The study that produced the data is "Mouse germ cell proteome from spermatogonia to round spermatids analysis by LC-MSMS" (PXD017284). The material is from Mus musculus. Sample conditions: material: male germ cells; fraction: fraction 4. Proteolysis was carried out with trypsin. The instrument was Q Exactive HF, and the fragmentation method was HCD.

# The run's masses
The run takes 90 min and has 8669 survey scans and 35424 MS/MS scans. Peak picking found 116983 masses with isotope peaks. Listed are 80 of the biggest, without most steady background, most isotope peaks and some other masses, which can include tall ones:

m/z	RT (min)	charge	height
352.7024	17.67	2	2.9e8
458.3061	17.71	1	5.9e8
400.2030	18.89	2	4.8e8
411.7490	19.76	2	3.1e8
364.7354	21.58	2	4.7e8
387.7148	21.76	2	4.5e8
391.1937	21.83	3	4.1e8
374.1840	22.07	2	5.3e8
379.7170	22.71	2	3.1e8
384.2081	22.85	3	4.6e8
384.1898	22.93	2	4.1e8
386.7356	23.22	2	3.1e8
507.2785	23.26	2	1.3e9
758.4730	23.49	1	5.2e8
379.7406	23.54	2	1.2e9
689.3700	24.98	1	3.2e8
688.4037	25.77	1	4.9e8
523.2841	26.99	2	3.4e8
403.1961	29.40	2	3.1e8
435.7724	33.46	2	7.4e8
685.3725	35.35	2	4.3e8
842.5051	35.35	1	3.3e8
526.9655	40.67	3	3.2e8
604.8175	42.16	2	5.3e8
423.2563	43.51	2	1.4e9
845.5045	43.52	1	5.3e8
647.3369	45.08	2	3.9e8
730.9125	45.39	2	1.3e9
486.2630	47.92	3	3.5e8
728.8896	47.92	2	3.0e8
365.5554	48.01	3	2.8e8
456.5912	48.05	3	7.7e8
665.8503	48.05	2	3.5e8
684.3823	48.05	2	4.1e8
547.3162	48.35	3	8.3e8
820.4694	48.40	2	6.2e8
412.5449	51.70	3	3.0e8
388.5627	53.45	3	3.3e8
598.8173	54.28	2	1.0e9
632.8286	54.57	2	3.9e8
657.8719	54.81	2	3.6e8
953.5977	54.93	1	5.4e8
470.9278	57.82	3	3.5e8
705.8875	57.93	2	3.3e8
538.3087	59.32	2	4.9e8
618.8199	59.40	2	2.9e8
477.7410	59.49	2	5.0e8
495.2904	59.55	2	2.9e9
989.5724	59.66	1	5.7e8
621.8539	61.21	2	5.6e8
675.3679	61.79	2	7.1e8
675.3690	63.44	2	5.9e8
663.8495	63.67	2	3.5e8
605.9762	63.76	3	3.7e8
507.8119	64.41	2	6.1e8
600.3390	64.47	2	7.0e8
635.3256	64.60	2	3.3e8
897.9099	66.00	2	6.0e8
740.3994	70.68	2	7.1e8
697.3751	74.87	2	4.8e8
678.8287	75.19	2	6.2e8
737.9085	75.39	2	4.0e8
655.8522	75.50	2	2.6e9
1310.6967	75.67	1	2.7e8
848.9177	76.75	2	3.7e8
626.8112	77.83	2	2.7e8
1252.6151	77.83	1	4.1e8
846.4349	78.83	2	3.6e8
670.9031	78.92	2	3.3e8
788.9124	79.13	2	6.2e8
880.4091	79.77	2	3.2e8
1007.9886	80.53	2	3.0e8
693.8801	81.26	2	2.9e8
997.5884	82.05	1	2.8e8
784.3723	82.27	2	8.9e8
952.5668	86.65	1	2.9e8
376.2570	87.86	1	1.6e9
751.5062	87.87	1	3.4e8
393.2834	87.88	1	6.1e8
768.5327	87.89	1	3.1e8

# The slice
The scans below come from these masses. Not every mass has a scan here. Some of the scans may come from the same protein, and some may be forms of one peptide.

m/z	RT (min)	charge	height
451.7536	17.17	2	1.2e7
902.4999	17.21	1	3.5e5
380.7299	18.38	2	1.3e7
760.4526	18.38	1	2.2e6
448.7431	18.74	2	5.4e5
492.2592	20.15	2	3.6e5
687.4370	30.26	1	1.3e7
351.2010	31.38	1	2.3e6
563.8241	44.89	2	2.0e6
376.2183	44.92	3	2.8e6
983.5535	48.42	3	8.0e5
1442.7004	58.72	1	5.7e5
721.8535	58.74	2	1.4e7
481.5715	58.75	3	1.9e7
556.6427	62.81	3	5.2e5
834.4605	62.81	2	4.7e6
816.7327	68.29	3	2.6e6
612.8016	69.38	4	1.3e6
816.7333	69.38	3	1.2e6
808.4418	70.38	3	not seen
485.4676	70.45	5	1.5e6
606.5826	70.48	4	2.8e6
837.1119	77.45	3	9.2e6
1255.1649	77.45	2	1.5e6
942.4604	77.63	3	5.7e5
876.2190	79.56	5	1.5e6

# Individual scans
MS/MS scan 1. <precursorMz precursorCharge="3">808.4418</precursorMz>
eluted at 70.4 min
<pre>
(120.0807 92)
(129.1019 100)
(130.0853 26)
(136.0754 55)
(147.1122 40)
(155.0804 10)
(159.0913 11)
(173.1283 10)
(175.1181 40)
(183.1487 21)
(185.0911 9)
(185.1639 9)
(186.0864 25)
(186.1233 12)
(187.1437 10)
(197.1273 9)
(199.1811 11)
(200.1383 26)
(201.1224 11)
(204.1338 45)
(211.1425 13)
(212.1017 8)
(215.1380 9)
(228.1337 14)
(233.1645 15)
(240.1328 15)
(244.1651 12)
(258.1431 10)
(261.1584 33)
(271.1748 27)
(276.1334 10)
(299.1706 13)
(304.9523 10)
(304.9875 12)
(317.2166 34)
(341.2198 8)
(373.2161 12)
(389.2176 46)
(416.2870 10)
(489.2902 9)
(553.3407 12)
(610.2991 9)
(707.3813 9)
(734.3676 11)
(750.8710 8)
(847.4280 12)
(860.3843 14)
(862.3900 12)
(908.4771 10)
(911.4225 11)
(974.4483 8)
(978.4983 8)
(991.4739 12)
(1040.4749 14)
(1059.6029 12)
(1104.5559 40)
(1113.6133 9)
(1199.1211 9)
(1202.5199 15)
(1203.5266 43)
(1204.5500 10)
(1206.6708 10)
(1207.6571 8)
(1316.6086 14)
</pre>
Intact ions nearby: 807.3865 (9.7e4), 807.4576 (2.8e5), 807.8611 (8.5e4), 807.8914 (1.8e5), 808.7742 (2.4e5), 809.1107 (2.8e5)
Peptide: GSLPIHEEQLLFAGQHIHVLGK [0.90]
Source protein: PAS domain-containing serine/threonine-protein kinase (Pask, Q8CEE6)
Fragment ions:
120.0807: imm F
129.1019: y1-H2O
130.0853: y1-NH3
147.1122: y1
186.1233: y2-H2O
204.1338: y2
240.1328: b3-H2O
258.1431: b3
276.1334: FAG internal
317.2166: y3
389.2176: LFAG internal
416.2870: y4
553.3407: y5
974.4483: b9-NH3
991.4739: b9
1059.6029: y10
1104.5559: b10
1206.6708: y11

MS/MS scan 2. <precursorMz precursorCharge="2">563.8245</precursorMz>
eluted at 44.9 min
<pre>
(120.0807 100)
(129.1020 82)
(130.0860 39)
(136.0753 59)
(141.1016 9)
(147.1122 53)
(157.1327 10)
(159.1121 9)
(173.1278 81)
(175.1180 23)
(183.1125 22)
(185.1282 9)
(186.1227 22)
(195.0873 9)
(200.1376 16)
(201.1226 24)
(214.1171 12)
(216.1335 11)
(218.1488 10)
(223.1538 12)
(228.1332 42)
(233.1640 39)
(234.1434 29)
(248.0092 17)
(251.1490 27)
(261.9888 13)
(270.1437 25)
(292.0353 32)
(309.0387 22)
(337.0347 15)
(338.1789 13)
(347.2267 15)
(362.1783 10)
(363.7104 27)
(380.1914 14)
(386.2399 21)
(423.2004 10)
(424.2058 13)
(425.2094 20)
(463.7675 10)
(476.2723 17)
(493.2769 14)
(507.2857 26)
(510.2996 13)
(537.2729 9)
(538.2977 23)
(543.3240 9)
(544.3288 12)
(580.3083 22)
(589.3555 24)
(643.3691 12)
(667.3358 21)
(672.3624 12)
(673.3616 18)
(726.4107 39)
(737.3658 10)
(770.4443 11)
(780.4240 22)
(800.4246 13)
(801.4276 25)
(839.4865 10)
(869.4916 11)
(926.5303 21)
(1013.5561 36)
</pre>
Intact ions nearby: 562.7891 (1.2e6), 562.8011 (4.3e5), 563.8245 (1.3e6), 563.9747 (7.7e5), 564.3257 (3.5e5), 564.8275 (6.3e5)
Peptide: ISSLHLELSK [0.99]
Source protein: Valine--tRNA ligase, mitochondrial (Vars2, Q3U2A8)
Fragment ions:
129.1020: y1-H2O
130.0860: y1-NH3
147.1122: y1
173.1278: a2
183.1125: b2-H2O
201.1226: b2
216.1335: y2-H2O
234.1434: y2
270.1437: b3-H2O
338.1789: SLH internal
347.2267: y3
362.1783: HLE-H2O internal
363.7104: y6 2+
380.1914: HLE internal
463.7675: y8 2+
476.2723: y4
493.2769: LHLE internal
507.2857: y9 2+
510.2996: a5
538.2977: b5
589.3555: y5
726.4107: y6
780.4240: b7
839.4865: y7
926.5303: y8
1013.5561: y9

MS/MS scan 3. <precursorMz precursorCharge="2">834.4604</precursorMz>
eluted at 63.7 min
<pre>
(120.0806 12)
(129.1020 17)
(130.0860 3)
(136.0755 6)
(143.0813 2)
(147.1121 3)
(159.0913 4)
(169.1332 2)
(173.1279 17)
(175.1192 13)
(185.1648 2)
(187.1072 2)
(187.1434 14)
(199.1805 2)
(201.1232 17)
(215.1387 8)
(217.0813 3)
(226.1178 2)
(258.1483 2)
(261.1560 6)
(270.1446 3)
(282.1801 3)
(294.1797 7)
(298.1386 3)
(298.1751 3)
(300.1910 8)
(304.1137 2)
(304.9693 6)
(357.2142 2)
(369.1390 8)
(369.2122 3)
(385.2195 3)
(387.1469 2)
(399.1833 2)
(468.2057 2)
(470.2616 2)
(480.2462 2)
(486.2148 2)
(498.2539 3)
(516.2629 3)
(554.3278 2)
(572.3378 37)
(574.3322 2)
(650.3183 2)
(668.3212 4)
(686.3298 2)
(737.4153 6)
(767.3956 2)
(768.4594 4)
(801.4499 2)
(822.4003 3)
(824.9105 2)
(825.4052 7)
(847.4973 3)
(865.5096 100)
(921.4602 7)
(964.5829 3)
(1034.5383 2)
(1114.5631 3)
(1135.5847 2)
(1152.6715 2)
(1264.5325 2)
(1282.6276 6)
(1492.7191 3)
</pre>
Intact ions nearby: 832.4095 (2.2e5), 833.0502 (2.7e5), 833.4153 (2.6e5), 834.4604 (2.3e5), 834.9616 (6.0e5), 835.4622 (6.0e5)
Peptide: SLVSESTVPPVPTLGGK [0.99]
Source protein: Zinc finger CW-type PWWP domain protein 1 (Zcwpw1, Q6IR42)
Fragment ions:
129.1020: y1-H2O
130.0860: y1-NH3
147.1121: y1
173.1279: a2
187.1072: y2-NH3
187.1434: TL-CO internal
201.1232: b2
215.1387: TL internal
217.0813: SE internal
261.1560: y3
282.1801: b3-H2O
294.1797: VPP internal
298.1751: TVP internal
300.1910: b3
304.1137: SES internal
357.2142: y4-NH3
369.2122: b4-H2O
498.2539: b5-H2O
516.2629: b5
554.3278: y6-H2O
572.3378: y6
686.3298: b7-H2O
768.4594: y8
847.4973: y9-H2O
865.5096: y9
964.5829: y10
1152.6715: y12

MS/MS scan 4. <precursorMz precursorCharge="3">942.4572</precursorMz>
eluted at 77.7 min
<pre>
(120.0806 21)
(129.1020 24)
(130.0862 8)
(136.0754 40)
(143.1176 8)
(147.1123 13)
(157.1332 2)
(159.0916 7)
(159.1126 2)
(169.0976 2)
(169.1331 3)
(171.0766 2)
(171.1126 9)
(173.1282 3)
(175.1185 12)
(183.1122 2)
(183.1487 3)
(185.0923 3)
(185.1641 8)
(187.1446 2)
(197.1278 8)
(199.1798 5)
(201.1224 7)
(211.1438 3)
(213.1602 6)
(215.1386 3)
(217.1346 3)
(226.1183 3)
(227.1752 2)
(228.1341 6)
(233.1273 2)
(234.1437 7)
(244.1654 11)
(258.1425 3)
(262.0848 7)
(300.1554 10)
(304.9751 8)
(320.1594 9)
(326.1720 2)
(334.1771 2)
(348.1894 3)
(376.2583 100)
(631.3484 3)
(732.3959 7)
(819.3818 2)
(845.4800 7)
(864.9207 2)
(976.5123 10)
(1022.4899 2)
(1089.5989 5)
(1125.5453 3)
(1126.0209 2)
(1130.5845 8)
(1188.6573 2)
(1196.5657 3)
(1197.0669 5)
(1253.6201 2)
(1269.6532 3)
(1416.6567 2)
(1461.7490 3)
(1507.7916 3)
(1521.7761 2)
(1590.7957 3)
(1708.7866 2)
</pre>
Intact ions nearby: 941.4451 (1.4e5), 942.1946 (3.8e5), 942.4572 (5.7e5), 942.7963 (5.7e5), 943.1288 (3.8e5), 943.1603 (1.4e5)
Peptide: VGYLAASQC(+57.02)FHEGTDVIMLTTNQIR as its M+1 isotope [0.65]; VGYLAASQ(+0.98)C(+57.02)FHEGTDVIMLTTNQIR [0.20]
A deamidated peptide is hard to tell from a heavier isotope of the unmodified one.
Source protein: AP-3 complex subunit delta-1 (Ap3d1, O54774)
Fragment ions (best match):
120.0806: imm F
129.1020: a2
136.0754: imm Y
175.1185: y1
320.1594: b3
334.1771: GYL internal
348.1894: YLA internal
631.3484: y5
732.3959: y6
845.4800: y7
976.5123: y8
1089.5989: y9
1125.5453: y19 2+
1188.6573: y10
1196.5657: y21 2+
1197.0669: y21 2+ iso1
1461.7490: y13
1590.7957: y14

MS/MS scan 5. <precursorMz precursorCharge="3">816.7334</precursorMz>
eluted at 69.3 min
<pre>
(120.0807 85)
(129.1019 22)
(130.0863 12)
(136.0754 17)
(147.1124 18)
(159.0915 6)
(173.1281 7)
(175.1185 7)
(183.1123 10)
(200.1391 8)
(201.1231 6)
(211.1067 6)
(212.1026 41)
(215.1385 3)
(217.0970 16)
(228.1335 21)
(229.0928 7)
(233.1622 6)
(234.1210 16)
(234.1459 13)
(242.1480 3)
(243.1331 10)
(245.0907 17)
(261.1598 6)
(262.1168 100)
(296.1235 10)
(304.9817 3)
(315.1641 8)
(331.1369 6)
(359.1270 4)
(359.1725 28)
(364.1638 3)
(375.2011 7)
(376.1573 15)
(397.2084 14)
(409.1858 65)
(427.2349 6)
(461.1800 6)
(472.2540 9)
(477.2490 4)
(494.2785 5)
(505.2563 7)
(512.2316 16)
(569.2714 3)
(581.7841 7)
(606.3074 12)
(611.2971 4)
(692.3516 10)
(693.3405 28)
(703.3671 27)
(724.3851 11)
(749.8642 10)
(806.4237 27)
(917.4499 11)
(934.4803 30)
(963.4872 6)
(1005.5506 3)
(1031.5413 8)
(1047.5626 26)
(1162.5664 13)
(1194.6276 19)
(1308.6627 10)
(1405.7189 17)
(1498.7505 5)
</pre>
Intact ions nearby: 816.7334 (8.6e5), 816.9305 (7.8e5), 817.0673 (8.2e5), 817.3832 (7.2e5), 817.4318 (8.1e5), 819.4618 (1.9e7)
Peptide: FNNFSLNLN(+0.98)TNHGHILVDYSK [0.85]; FNNFSLN(+0.98)LNTNHGHILVDYSK [0.05]; FNNFSLNLNTN(+0.98)HGHILVDYSK [0.05]
The fragments leave the site open.
Source protein: Glucose-6-phosphate isomerase (Gpi, P06745)
Fragment ions (best match):
120.0807: imm F
129.1019: y1-H2O
130.0863: y1-NH3
136.0754: imm Y
147.1124: y1
173.1281: SL-CO internal
183.1123: SL-H2O internal
200.1391: LN-CO internal
201.1231: SL internal
228.1335: LN internal
229.0928: NN internal
234.1210: a2
234.1459: y2
245.0907: b2-NH3
262.1168: b2
315.1641: SLN internal
376.1573: b3
397.2084: y3
512.2316: y4
611.2971: y5
692.3516: y12 2+
724.3851: y6
749.8642: y13 2+
806.4237: y14 2+
963.4872: y17 2+
1031.5413: y9
1498.7505: y13

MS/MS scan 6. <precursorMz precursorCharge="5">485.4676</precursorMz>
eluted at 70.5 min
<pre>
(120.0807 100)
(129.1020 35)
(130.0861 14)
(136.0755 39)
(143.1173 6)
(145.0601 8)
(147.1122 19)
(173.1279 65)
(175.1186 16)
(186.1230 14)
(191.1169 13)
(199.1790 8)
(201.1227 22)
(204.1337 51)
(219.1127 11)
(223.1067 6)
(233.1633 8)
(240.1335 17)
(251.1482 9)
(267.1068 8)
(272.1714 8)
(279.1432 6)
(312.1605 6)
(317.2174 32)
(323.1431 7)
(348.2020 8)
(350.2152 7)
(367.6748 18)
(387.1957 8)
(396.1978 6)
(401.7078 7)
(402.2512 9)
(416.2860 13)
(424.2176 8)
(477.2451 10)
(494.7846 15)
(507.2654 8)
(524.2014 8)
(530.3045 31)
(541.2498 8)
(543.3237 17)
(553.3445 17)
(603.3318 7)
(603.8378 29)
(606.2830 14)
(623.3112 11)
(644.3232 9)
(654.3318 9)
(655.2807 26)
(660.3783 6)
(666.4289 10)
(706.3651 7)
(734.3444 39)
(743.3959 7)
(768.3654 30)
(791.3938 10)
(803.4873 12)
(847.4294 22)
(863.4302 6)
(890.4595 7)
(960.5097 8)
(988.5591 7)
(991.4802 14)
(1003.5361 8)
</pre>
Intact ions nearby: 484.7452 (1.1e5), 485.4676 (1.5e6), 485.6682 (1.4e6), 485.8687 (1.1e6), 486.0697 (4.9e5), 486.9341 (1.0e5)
The same neutral mass as scan 1, in a different charge state and at about the same time. The peaks in common include that scan's b9, y1, y2, y3, y4 and y5.
Peptide: GSLPIHEEQLLFAGQHIHVLGK [0.99]
Source protein: PAS domain-containing serine/threonine-protein kinase (Pask, Q8CEE6)
Fragment ions:
120.0807: imm F
129.1020: y1-H2O
130.0861: y1-NH3
145.0601: b2
147.1122: y1
173.1279: SL-CO internal
186.1230: y2-H2O
191.1169: FA-CO internal
201.1227: SL internal
204.1337: y2
219.1127: FA internal
240.1335: b3-H2O
251.1482: IH internal
267.1068: HE internal
317.2174: y3
323.1431: GQH internal
348.2020: PIH internal
350.2152: IHV internal
402.2512: y7 2+
416.2860: y4
477.2451: PIHE internal
494.7846: y9 2+
530.3045: y10 2+
553.3445: y5
603.8378: y11 2+
606.2830: PIHEE internal
660.3783: y12 2+
666.4289: y6
734.3444: PIHEEQ internal
803.4873: y7
863.4302: b8
988.5591: y9
991.4802: b9

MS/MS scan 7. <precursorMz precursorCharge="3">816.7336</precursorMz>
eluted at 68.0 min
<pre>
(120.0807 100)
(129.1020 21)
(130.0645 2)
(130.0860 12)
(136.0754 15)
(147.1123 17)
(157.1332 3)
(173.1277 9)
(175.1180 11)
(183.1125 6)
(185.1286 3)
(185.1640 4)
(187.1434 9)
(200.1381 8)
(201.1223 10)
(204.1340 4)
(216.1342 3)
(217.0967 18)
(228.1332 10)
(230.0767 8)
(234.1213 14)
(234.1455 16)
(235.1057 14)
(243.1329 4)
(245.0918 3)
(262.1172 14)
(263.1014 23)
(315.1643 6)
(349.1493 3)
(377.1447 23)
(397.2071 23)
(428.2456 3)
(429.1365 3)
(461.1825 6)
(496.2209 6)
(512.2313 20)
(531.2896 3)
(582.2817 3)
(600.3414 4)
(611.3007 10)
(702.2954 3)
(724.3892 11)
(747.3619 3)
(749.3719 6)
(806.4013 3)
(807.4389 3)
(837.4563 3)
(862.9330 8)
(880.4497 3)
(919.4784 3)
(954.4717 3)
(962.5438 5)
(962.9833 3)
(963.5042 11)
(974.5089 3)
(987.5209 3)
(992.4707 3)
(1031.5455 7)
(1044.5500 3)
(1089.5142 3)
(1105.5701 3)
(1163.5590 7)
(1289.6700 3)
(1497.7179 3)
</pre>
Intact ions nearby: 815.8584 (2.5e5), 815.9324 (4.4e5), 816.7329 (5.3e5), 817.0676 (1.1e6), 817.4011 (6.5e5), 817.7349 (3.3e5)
Same precursor as scan 5. A modification may sit on another residue here, which would move the fragments between the two sites. Recurring here: that scan's b2, y1, y2, y3, y4, y5, y6 and y9.
Peptide: FNN(+0.98)FSLNLNTNHGHILVDYSK [0.75]; FN(+0.98)NFSLNLNTNHGHILVDYSK [0.25]
The fragments leave the site open.
Source protein: Glucose-6-phosphate isomerase (Gpi, P06745)
Fragment ions (best match):
120.0807: imm F
129.1020: y1-H2O
130.0860: y1-NH3
136.0754: imm Y
147.1123: y1
173.1277: SL-CO internal
183.1125: SL-H2O internal
200.1381: LN-CO internal
201.1223: SL internal
216.1342: y2-H2O
217.0967: FS-H2O internal
228.1332: LN internal
230.0767: NN(+0.98) internal
234.1213: a2
234.1455: y2
235.1057: FS internal
245.0918: b2-NH3
262.1172: b2
263.1014: N(+0.98)F internal
315.1643: SLN internal
349.1493: a3
377.1447: b3
397.2071: y3
428.2456: SLNL internal
512.2313: y4
611.3007: y5
724.3892: y6
749.3719: y13 2+
837.4563: y7
862.9330: y15 2+
919.4784: y16 2+
954.4717: y17-NH3 2+
962.9833: y17 2+
1031.5455: y9
1497.7179: y13

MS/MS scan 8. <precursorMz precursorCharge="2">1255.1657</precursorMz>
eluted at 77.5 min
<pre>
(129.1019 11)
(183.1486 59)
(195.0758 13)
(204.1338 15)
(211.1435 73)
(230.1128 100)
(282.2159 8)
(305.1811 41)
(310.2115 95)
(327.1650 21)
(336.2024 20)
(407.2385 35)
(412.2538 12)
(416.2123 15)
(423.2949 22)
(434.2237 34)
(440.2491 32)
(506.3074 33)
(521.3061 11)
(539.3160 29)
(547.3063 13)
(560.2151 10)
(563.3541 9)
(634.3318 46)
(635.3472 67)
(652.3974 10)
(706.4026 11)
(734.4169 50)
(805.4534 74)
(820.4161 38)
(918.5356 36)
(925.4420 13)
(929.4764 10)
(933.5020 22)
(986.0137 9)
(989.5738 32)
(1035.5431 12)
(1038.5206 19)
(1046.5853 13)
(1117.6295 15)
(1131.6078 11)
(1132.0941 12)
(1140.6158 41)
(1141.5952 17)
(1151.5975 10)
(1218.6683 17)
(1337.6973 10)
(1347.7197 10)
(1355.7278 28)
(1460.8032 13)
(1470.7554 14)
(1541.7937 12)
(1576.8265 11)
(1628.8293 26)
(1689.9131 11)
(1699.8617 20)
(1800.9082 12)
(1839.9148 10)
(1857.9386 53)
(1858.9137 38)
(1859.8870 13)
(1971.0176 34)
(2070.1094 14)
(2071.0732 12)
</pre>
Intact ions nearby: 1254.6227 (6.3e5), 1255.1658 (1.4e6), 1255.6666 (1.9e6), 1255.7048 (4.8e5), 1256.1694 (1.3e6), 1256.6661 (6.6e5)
Peptide: TQPIVLGTASADHTALLWSIETGK [0.99]
Source protein: WD repeat-containing protein 37 (Wdr37, Q8CBE3)
Fragment ions:
129.1019: y1-H2O
183.1486: PI-CO internal
204.1338: y2
211.1435: PI internal
230.1128: b2
305.1811: y3
310.2115: PIV internal
327.1650: b3
412.2538: a4
416.2123: y4-H2O
423.2949: PIVL internal
434.2237: y4
440.2491: b4
521.3061: b5-H2O
539.3160: b5
547.3063: y5
652.3974: b6
820.4161: y7
929.4764: y18 2+
933.5020: y8
986.0137: y19 2+
1035.5431: y20 2+
1046.5853: y9
1117.6295: y10
1131.6078: y22-H2O 2+
1132.0941: y22-NH3 2+
1140.6158: y22 2+
1218.6683: y11
1355.7278: y12
1470.7554: y13
1541.7937: y14
1576.8265: b16
1628.8293: y15
1689.9131: b17
1699.8617: y16
1800.9082: y17
1839.9148: y18-H2O
1857.9386: y18
1971.0176: y19

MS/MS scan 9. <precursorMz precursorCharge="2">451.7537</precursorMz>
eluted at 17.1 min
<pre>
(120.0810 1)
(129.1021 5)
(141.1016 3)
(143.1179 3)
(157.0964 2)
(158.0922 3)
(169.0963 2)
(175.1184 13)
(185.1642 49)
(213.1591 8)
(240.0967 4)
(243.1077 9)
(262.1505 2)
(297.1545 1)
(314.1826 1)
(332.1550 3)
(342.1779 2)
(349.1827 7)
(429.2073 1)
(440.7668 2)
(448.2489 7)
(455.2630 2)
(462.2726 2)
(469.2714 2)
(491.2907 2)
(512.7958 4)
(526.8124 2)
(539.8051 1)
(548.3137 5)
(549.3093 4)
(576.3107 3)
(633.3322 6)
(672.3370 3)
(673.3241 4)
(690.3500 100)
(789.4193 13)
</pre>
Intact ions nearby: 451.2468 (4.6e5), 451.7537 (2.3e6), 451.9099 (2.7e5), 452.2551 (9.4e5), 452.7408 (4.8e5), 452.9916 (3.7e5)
Peptide: LVGGQVSSR [0.99]
Source protein: PAS domain-containing serine/threonine-protein kinase (Pask, Q8CEE6)
Fragment ions:
129.1021: VG-CO internal
157.0964: VG internal
158.0922: y1-NH3
175.1184: y1
185.1642: a2
213.1591: b2
243.1077: GGQ internal
262.1505: y2
332.1550: y3-NH3
342.1779: VGGQ internal
349.1827: y3
448.2489: y4
455.2630: b5
576.3107: y5
633.3322: y6
672.3370: y7-H2O
673.3241: y7-NH3
690.3500: y7
789.4193: y8

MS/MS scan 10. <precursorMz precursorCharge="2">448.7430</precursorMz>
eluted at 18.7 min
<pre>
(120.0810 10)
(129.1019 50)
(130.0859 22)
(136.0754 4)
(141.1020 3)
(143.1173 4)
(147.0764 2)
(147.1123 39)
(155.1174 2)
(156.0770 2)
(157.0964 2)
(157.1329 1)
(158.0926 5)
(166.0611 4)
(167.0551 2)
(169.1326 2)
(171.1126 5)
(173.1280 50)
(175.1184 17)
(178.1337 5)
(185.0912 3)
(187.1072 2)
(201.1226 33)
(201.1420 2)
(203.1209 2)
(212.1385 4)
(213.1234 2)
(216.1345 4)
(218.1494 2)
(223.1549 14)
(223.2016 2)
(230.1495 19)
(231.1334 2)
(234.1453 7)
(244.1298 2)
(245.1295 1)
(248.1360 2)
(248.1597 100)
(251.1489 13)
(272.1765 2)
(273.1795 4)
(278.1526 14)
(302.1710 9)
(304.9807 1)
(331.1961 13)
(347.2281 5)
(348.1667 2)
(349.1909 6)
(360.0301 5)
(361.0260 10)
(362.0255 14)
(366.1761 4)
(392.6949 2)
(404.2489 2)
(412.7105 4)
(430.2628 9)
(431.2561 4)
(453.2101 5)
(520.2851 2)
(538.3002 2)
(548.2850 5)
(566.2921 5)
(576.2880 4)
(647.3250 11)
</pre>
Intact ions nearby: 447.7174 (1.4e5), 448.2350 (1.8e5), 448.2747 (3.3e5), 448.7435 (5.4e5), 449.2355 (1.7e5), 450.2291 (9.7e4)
Peptide: HLDSLPSK [0.99]
Source protein: Zinc finger CW-type PWWP domain protein 1 (Zcwpw1, Q6IR42)
Fragment ions:
129.1019: y1-H2O
130.0859: y1-NH3
147.1123: y1
216.1345: y2-H2O
223.1549: a2
234.1453: y2
251.1489: b2
331.1961: y3
348.1667: b3-H2O
366.1761: b3
453.2101: b4
538.3002: a5
548.2850: b5-H2O
566.2921: b5

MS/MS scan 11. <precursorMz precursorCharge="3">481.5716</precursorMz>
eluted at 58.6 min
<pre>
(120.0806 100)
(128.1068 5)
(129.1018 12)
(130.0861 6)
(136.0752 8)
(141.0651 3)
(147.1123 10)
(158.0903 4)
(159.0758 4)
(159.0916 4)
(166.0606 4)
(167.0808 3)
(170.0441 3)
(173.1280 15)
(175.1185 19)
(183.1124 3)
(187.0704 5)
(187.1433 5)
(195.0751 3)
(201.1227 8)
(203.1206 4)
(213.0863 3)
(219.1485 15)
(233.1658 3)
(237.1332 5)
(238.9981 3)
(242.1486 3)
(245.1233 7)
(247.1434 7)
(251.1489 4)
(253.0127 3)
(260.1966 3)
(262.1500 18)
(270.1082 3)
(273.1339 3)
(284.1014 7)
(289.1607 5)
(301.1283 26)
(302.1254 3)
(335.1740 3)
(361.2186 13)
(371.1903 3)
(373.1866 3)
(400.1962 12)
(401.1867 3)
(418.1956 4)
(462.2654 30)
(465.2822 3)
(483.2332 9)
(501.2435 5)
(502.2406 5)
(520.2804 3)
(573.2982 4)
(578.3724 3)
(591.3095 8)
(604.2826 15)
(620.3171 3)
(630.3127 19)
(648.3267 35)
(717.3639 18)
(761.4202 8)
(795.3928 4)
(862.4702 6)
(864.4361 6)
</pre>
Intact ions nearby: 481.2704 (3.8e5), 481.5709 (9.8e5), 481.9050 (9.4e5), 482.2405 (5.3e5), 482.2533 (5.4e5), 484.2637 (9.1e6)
Peptide: YHVTFFGETVSR [0.99]
Source protein: Zinc finger CW-type PWWP domain protein 1 (Zcwpw1, Q6IR42)
Fragment ions:
120.0806: imm F
136.0752: imm Y
158.0903: y1-NH3
159.0758: GE-CO internal
173.1280: VT-CO internal
175.1185: y1
183.1124: VT-H2O internal
187.0704: GE internal
201.1227: VT internal
237.1332: HV internal
245.1233: y2-NH3
262.1500: y2
273.1339: a2
301.1283: b2
361.2186: y3
400.1962: b3
462.2654: y4
483.2332: b4-H2O
501.2435: b4
573.2982: y5-H2O
591.3095: y5

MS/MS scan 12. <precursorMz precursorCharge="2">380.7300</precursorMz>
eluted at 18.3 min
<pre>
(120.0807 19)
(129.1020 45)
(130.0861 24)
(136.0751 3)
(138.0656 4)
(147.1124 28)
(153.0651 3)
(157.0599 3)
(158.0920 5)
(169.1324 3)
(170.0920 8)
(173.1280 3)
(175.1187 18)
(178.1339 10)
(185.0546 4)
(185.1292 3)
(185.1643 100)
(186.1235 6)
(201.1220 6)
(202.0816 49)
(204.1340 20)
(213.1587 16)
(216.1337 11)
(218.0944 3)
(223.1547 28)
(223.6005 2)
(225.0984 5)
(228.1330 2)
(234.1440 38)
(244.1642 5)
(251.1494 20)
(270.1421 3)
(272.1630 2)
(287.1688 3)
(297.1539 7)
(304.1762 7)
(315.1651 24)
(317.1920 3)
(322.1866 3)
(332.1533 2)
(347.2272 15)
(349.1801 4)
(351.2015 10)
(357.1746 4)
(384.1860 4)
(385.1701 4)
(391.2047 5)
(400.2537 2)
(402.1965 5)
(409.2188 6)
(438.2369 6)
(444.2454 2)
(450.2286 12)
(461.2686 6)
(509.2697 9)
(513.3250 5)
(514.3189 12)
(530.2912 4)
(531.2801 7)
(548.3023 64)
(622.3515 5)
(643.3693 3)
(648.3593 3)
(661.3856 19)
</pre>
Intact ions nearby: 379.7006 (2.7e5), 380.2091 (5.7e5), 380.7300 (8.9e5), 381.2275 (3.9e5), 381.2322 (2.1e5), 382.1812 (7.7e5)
Peptide: VISNLSK [0.99]
Source protein: Tuftelin-interacting protein 11 (Tfip11, Q9ERA6)
Fragment ions:
129.1020: y1-H2O
130.0861: y1-NH3
147.1124: y1
173.1280: IS-CO internal
185.1643: a2
201.1220: IS internal
202.0816: SN internal
213.1587: b2
216.1337: y2-H2O
228.1330: NL internal
234.1440: y2
297.1539: ISN-H2O internal
315.1651: ISN internal
347.2272: y3
402.1965: SNLS internal
444.2454: y4-NH3
461.2686: y4
530.2912: y5-H2O
531.2801: y5-NH3
548.3023: y5
643.3693: y6-H2O
661.3856: y6

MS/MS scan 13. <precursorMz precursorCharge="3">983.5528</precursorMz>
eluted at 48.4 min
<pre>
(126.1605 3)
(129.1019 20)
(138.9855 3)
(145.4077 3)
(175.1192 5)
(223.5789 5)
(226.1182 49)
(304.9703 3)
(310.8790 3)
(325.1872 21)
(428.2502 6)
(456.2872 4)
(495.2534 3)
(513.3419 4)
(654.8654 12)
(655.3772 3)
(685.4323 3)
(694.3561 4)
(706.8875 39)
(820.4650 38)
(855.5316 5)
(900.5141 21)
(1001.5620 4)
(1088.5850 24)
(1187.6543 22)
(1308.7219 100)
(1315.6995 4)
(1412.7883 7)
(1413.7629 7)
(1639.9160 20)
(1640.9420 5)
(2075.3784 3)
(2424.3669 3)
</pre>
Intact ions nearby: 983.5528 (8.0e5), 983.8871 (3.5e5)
Peptide: unidentified

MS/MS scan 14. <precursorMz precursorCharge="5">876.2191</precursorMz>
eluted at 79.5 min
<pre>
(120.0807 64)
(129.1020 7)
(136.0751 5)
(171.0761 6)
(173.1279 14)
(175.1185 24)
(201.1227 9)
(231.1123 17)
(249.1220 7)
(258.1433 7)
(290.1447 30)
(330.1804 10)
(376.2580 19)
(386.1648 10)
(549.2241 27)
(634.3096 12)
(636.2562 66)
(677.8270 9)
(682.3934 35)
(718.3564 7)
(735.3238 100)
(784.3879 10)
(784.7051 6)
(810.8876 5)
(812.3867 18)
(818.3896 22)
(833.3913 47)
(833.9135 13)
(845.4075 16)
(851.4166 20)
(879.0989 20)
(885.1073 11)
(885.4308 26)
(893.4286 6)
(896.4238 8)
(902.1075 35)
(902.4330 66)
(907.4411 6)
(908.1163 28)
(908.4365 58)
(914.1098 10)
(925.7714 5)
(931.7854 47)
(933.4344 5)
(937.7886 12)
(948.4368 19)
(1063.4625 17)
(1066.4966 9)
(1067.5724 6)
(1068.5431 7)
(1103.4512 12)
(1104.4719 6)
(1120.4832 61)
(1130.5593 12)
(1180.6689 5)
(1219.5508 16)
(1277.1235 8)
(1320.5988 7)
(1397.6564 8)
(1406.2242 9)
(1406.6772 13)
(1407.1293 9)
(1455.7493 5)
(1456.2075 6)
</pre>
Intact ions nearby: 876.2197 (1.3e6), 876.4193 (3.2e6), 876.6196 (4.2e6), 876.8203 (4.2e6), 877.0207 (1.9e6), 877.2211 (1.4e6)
Peptide: LWDFRDPSIHSVNVFQGHTDTVTSAVFTVGDNVVSGSDDR [0.99]
Source protein: WD repeat-containing protein 37 (Wdr37, Q8CBE3)
Fragment ions:
120.0807: imm F
173.1279: SI-CO internal
175.1185: y1
201.1227: SI internal
231.1123: FT-H2O internal
249.1220: FT internal
258.1433: SAV internal
290.1447: y2
386.1648: VGDN internal
549.2241: y5
634.3096: b10 2+
636.2562: y6
677.8270: b11 2+
718.3564: b5
735.3238: y7
784.3879: b13 2+
784.7051: b20 3+
818.3896: b21 3+
833.3913: b6
833.9135: b14 2+
851.4166: b22 3+
907.4411: b15 2+
914.1098: b24 3+
937.7886: b25 3+
948.4368: y9
1063.4625: y10
1103.4512: y11-NH3
1120.4832: y11
1130.5593: b9
1219.5508: y12
1320.5988: y13
1397.6564: b25-NH3 2+

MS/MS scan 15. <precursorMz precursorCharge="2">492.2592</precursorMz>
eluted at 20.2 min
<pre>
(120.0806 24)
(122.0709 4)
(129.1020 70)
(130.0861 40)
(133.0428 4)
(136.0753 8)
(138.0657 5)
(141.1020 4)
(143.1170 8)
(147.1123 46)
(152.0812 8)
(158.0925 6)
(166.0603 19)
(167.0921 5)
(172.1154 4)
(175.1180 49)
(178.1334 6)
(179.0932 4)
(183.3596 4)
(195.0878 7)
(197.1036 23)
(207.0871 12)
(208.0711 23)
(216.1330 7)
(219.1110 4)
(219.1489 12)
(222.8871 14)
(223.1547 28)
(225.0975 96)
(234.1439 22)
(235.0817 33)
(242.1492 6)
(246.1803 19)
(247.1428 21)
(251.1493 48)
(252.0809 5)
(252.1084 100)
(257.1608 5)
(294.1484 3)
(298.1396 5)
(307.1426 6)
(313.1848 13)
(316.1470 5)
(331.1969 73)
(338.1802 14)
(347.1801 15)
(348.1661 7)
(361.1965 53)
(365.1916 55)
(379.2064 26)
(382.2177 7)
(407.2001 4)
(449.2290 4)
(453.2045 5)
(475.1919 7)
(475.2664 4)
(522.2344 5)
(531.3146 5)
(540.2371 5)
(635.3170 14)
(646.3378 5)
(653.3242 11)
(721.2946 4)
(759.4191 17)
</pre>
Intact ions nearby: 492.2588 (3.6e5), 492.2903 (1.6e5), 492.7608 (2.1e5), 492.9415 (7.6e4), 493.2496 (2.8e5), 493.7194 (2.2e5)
Relative to scan 10, the neutral mass is about 87.03 Da heavier. Shared peaks include that scan's y1, y2 and y3. Shifted by that mass: that scan's b2 to 338.1802 (b3 here), b3 to 453.2045 (b4 here), b4 to 540.2371 (b5 here), b5 to 653.3242 (b6 here).
Peptide: SHLDSLPSK [0.99]
Source protein: Zinc finger CW-type PWWP domain protein 1 (Zcwpw1, Q6IR42)
Fragment ions:
129.1020: y1-H2O
130.0861: y1-NH3
147.1123: y1
197.1036: a2
207.0871: b2-H2O
216.1330: y2-H2O
225.0975: b2
234.1439: y2
298.1396: LDS-H2O internal
313.1848: y3-H2O
316.1470: LDS internal
331.1969: y3
338.1802: b3
453.2045: b4
522.2344: b5-H2O
531.3146: y5
540.2371: b5
635.3170: b6-H2O
646.3378: y6
653.3242: b6
759.4191: y7

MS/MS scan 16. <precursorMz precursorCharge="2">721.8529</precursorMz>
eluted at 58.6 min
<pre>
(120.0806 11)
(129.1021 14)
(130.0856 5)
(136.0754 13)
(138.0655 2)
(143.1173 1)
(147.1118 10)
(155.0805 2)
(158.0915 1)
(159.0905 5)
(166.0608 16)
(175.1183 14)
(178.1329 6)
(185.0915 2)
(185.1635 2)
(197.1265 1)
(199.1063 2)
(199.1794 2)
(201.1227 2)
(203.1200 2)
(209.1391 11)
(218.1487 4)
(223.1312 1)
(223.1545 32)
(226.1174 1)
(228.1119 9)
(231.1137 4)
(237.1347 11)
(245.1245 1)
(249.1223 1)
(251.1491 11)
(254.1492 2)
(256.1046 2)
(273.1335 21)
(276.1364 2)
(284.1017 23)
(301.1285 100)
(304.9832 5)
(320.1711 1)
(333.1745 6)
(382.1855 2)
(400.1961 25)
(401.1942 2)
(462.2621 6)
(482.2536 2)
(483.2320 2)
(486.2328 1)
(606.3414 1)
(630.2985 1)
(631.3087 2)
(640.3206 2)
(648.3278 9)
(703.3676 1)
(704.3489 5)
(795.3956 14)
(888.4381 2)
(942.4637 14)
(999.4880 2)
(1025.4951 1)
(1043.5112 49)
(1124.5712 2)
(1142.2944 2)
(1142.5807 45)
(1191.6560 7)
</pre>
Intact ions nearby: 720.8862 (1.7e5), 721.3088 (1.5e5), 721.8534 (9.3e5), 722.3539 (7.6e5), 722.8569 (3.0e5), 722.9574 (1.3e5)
The same neutral mass as scan 11, at another charge and at about the same time. Recurring here: scan 11's b2, b3, y1 and y4.
Peptide: YHVTFFGETVSR [0.99]
Source protein: Zinc finger CW-type PWWP domain protein 1 (Zcwpw1, Q6IR42)
Fragment ions:
120.0806: imm F
136.0754: imm Y
158.0915: y1-NH3
175.1183: y1
201.1227: VT internal
209.1391: HV-CO internal
231.1137: TF-H2O internal
237.1347: HV internal
245.1245: y2-NH3
249.1223: TF internal
273.1335: a2
301.1285: b2
382.1855: b3-H2O
400.1961: b3
462.2621: y4
483.2320: b4-H2O
630.2985: b5-H2O
640.3206: y11 2+
648.3278: y6
942.4637: y8
1025.4951: y9-H2O
1043.5112: y9
1124.5712: y10-H2O
1142.5807: y10

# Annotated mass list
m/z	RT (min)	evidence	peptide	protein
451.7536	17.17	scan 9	LVGGQVSSR	Pask
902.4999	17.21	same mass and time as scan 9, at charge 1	LVGGQVSSR	Pask
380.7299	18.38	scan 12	VISNLSK	Tfip11
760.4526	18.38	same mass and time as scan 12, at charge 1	VISNLSK	Tfip11
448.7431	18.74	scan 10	HLDSLPSK	Zcwpw1
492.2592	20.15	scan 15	SHLDSLPSK	Zcwpw1
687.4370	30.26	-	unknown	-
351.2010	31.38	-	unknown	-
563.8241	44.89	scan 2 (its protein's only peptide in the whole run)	ISSLHLELSK	Vars2 (rests on one peptide)
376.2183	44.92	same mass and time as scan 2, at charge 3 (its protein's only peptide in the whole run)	ISSLHLELSK	Vars2 (rests on one peptide)
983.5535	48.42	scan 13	unknown	-
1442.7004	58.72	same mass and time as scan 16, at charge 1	YHVTFFGETVSR	Zcwpw1
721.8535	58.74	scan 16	YHVTFFGETVSR	Zcwpw1
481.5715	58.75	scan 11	YHVTFFGETVSR	Zcwpw1
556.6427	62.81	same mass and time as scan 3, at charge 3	SLVSESTVPPVPTLGGK	Zcwpw1
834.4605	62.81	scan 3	SLVSESTVPPVPTLGGK	Zcwpw1
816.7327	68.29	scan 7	FNN(+0.98)FSLNLNTNHGHILVDYSK (site uncertain)	Gpi
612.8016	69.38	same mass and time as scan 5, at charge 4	FNNFSLNLN(+0.98)TNHGHILVDYSK (site uncertain)	Gpi
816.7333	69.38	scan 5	FNNFSLNLN(+0.98)TNHGHILVDYSK (site uncertain)	Gpi
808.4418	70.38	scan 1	GSLPIHEEQLLFAGQHIHVLGK	Pask
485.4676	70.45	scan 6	GSLPIHEEQLLFAGQHIHVLGK	Pask
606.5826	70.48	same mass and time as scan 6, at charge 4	GSLPIHEEQLLFAGQHIHVLGK	Pask
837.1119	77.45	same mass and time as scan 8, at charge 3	TQPIVLGTASADHTALLWSIETGK	Wdr37
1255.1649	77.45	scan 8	TQPIVLGTASADHTALLWSIETGK	Wdr37
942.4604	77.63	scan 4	VGYLAASQC(+57.02)FHEGTDVIMLTTNQIR as its M+1 isotope (uncertain)	Ap3d1
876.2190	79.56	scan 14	LWDFRDPSIHSVNVFQGHTDTVTSAVFTVGDNVVSGSDDR	Wdr37

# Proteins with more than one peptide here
- Scans 1, 6 and 9: 2 peptides of PAS domain-containing serine/threonine-protein kinase (Pask, Q8CEE6). These scans cover residues 455-463 and 562-583 of its 1383 residues.
- Scans 3, 10, 11, 15 and 16: 4 peptides of Zinc finger CW-type PWWP domain protein 1 (Zcwpw1, Q6IR42). These scans cover residues 340-360 and 499-515 of its 630 residues.
- Scans 8 and 14: 2 peptides of WD repeat-containing protein 37 (Wdr37, Q8CBE3). These scans cover residues 167-190 and 351-390 of its 496 residues.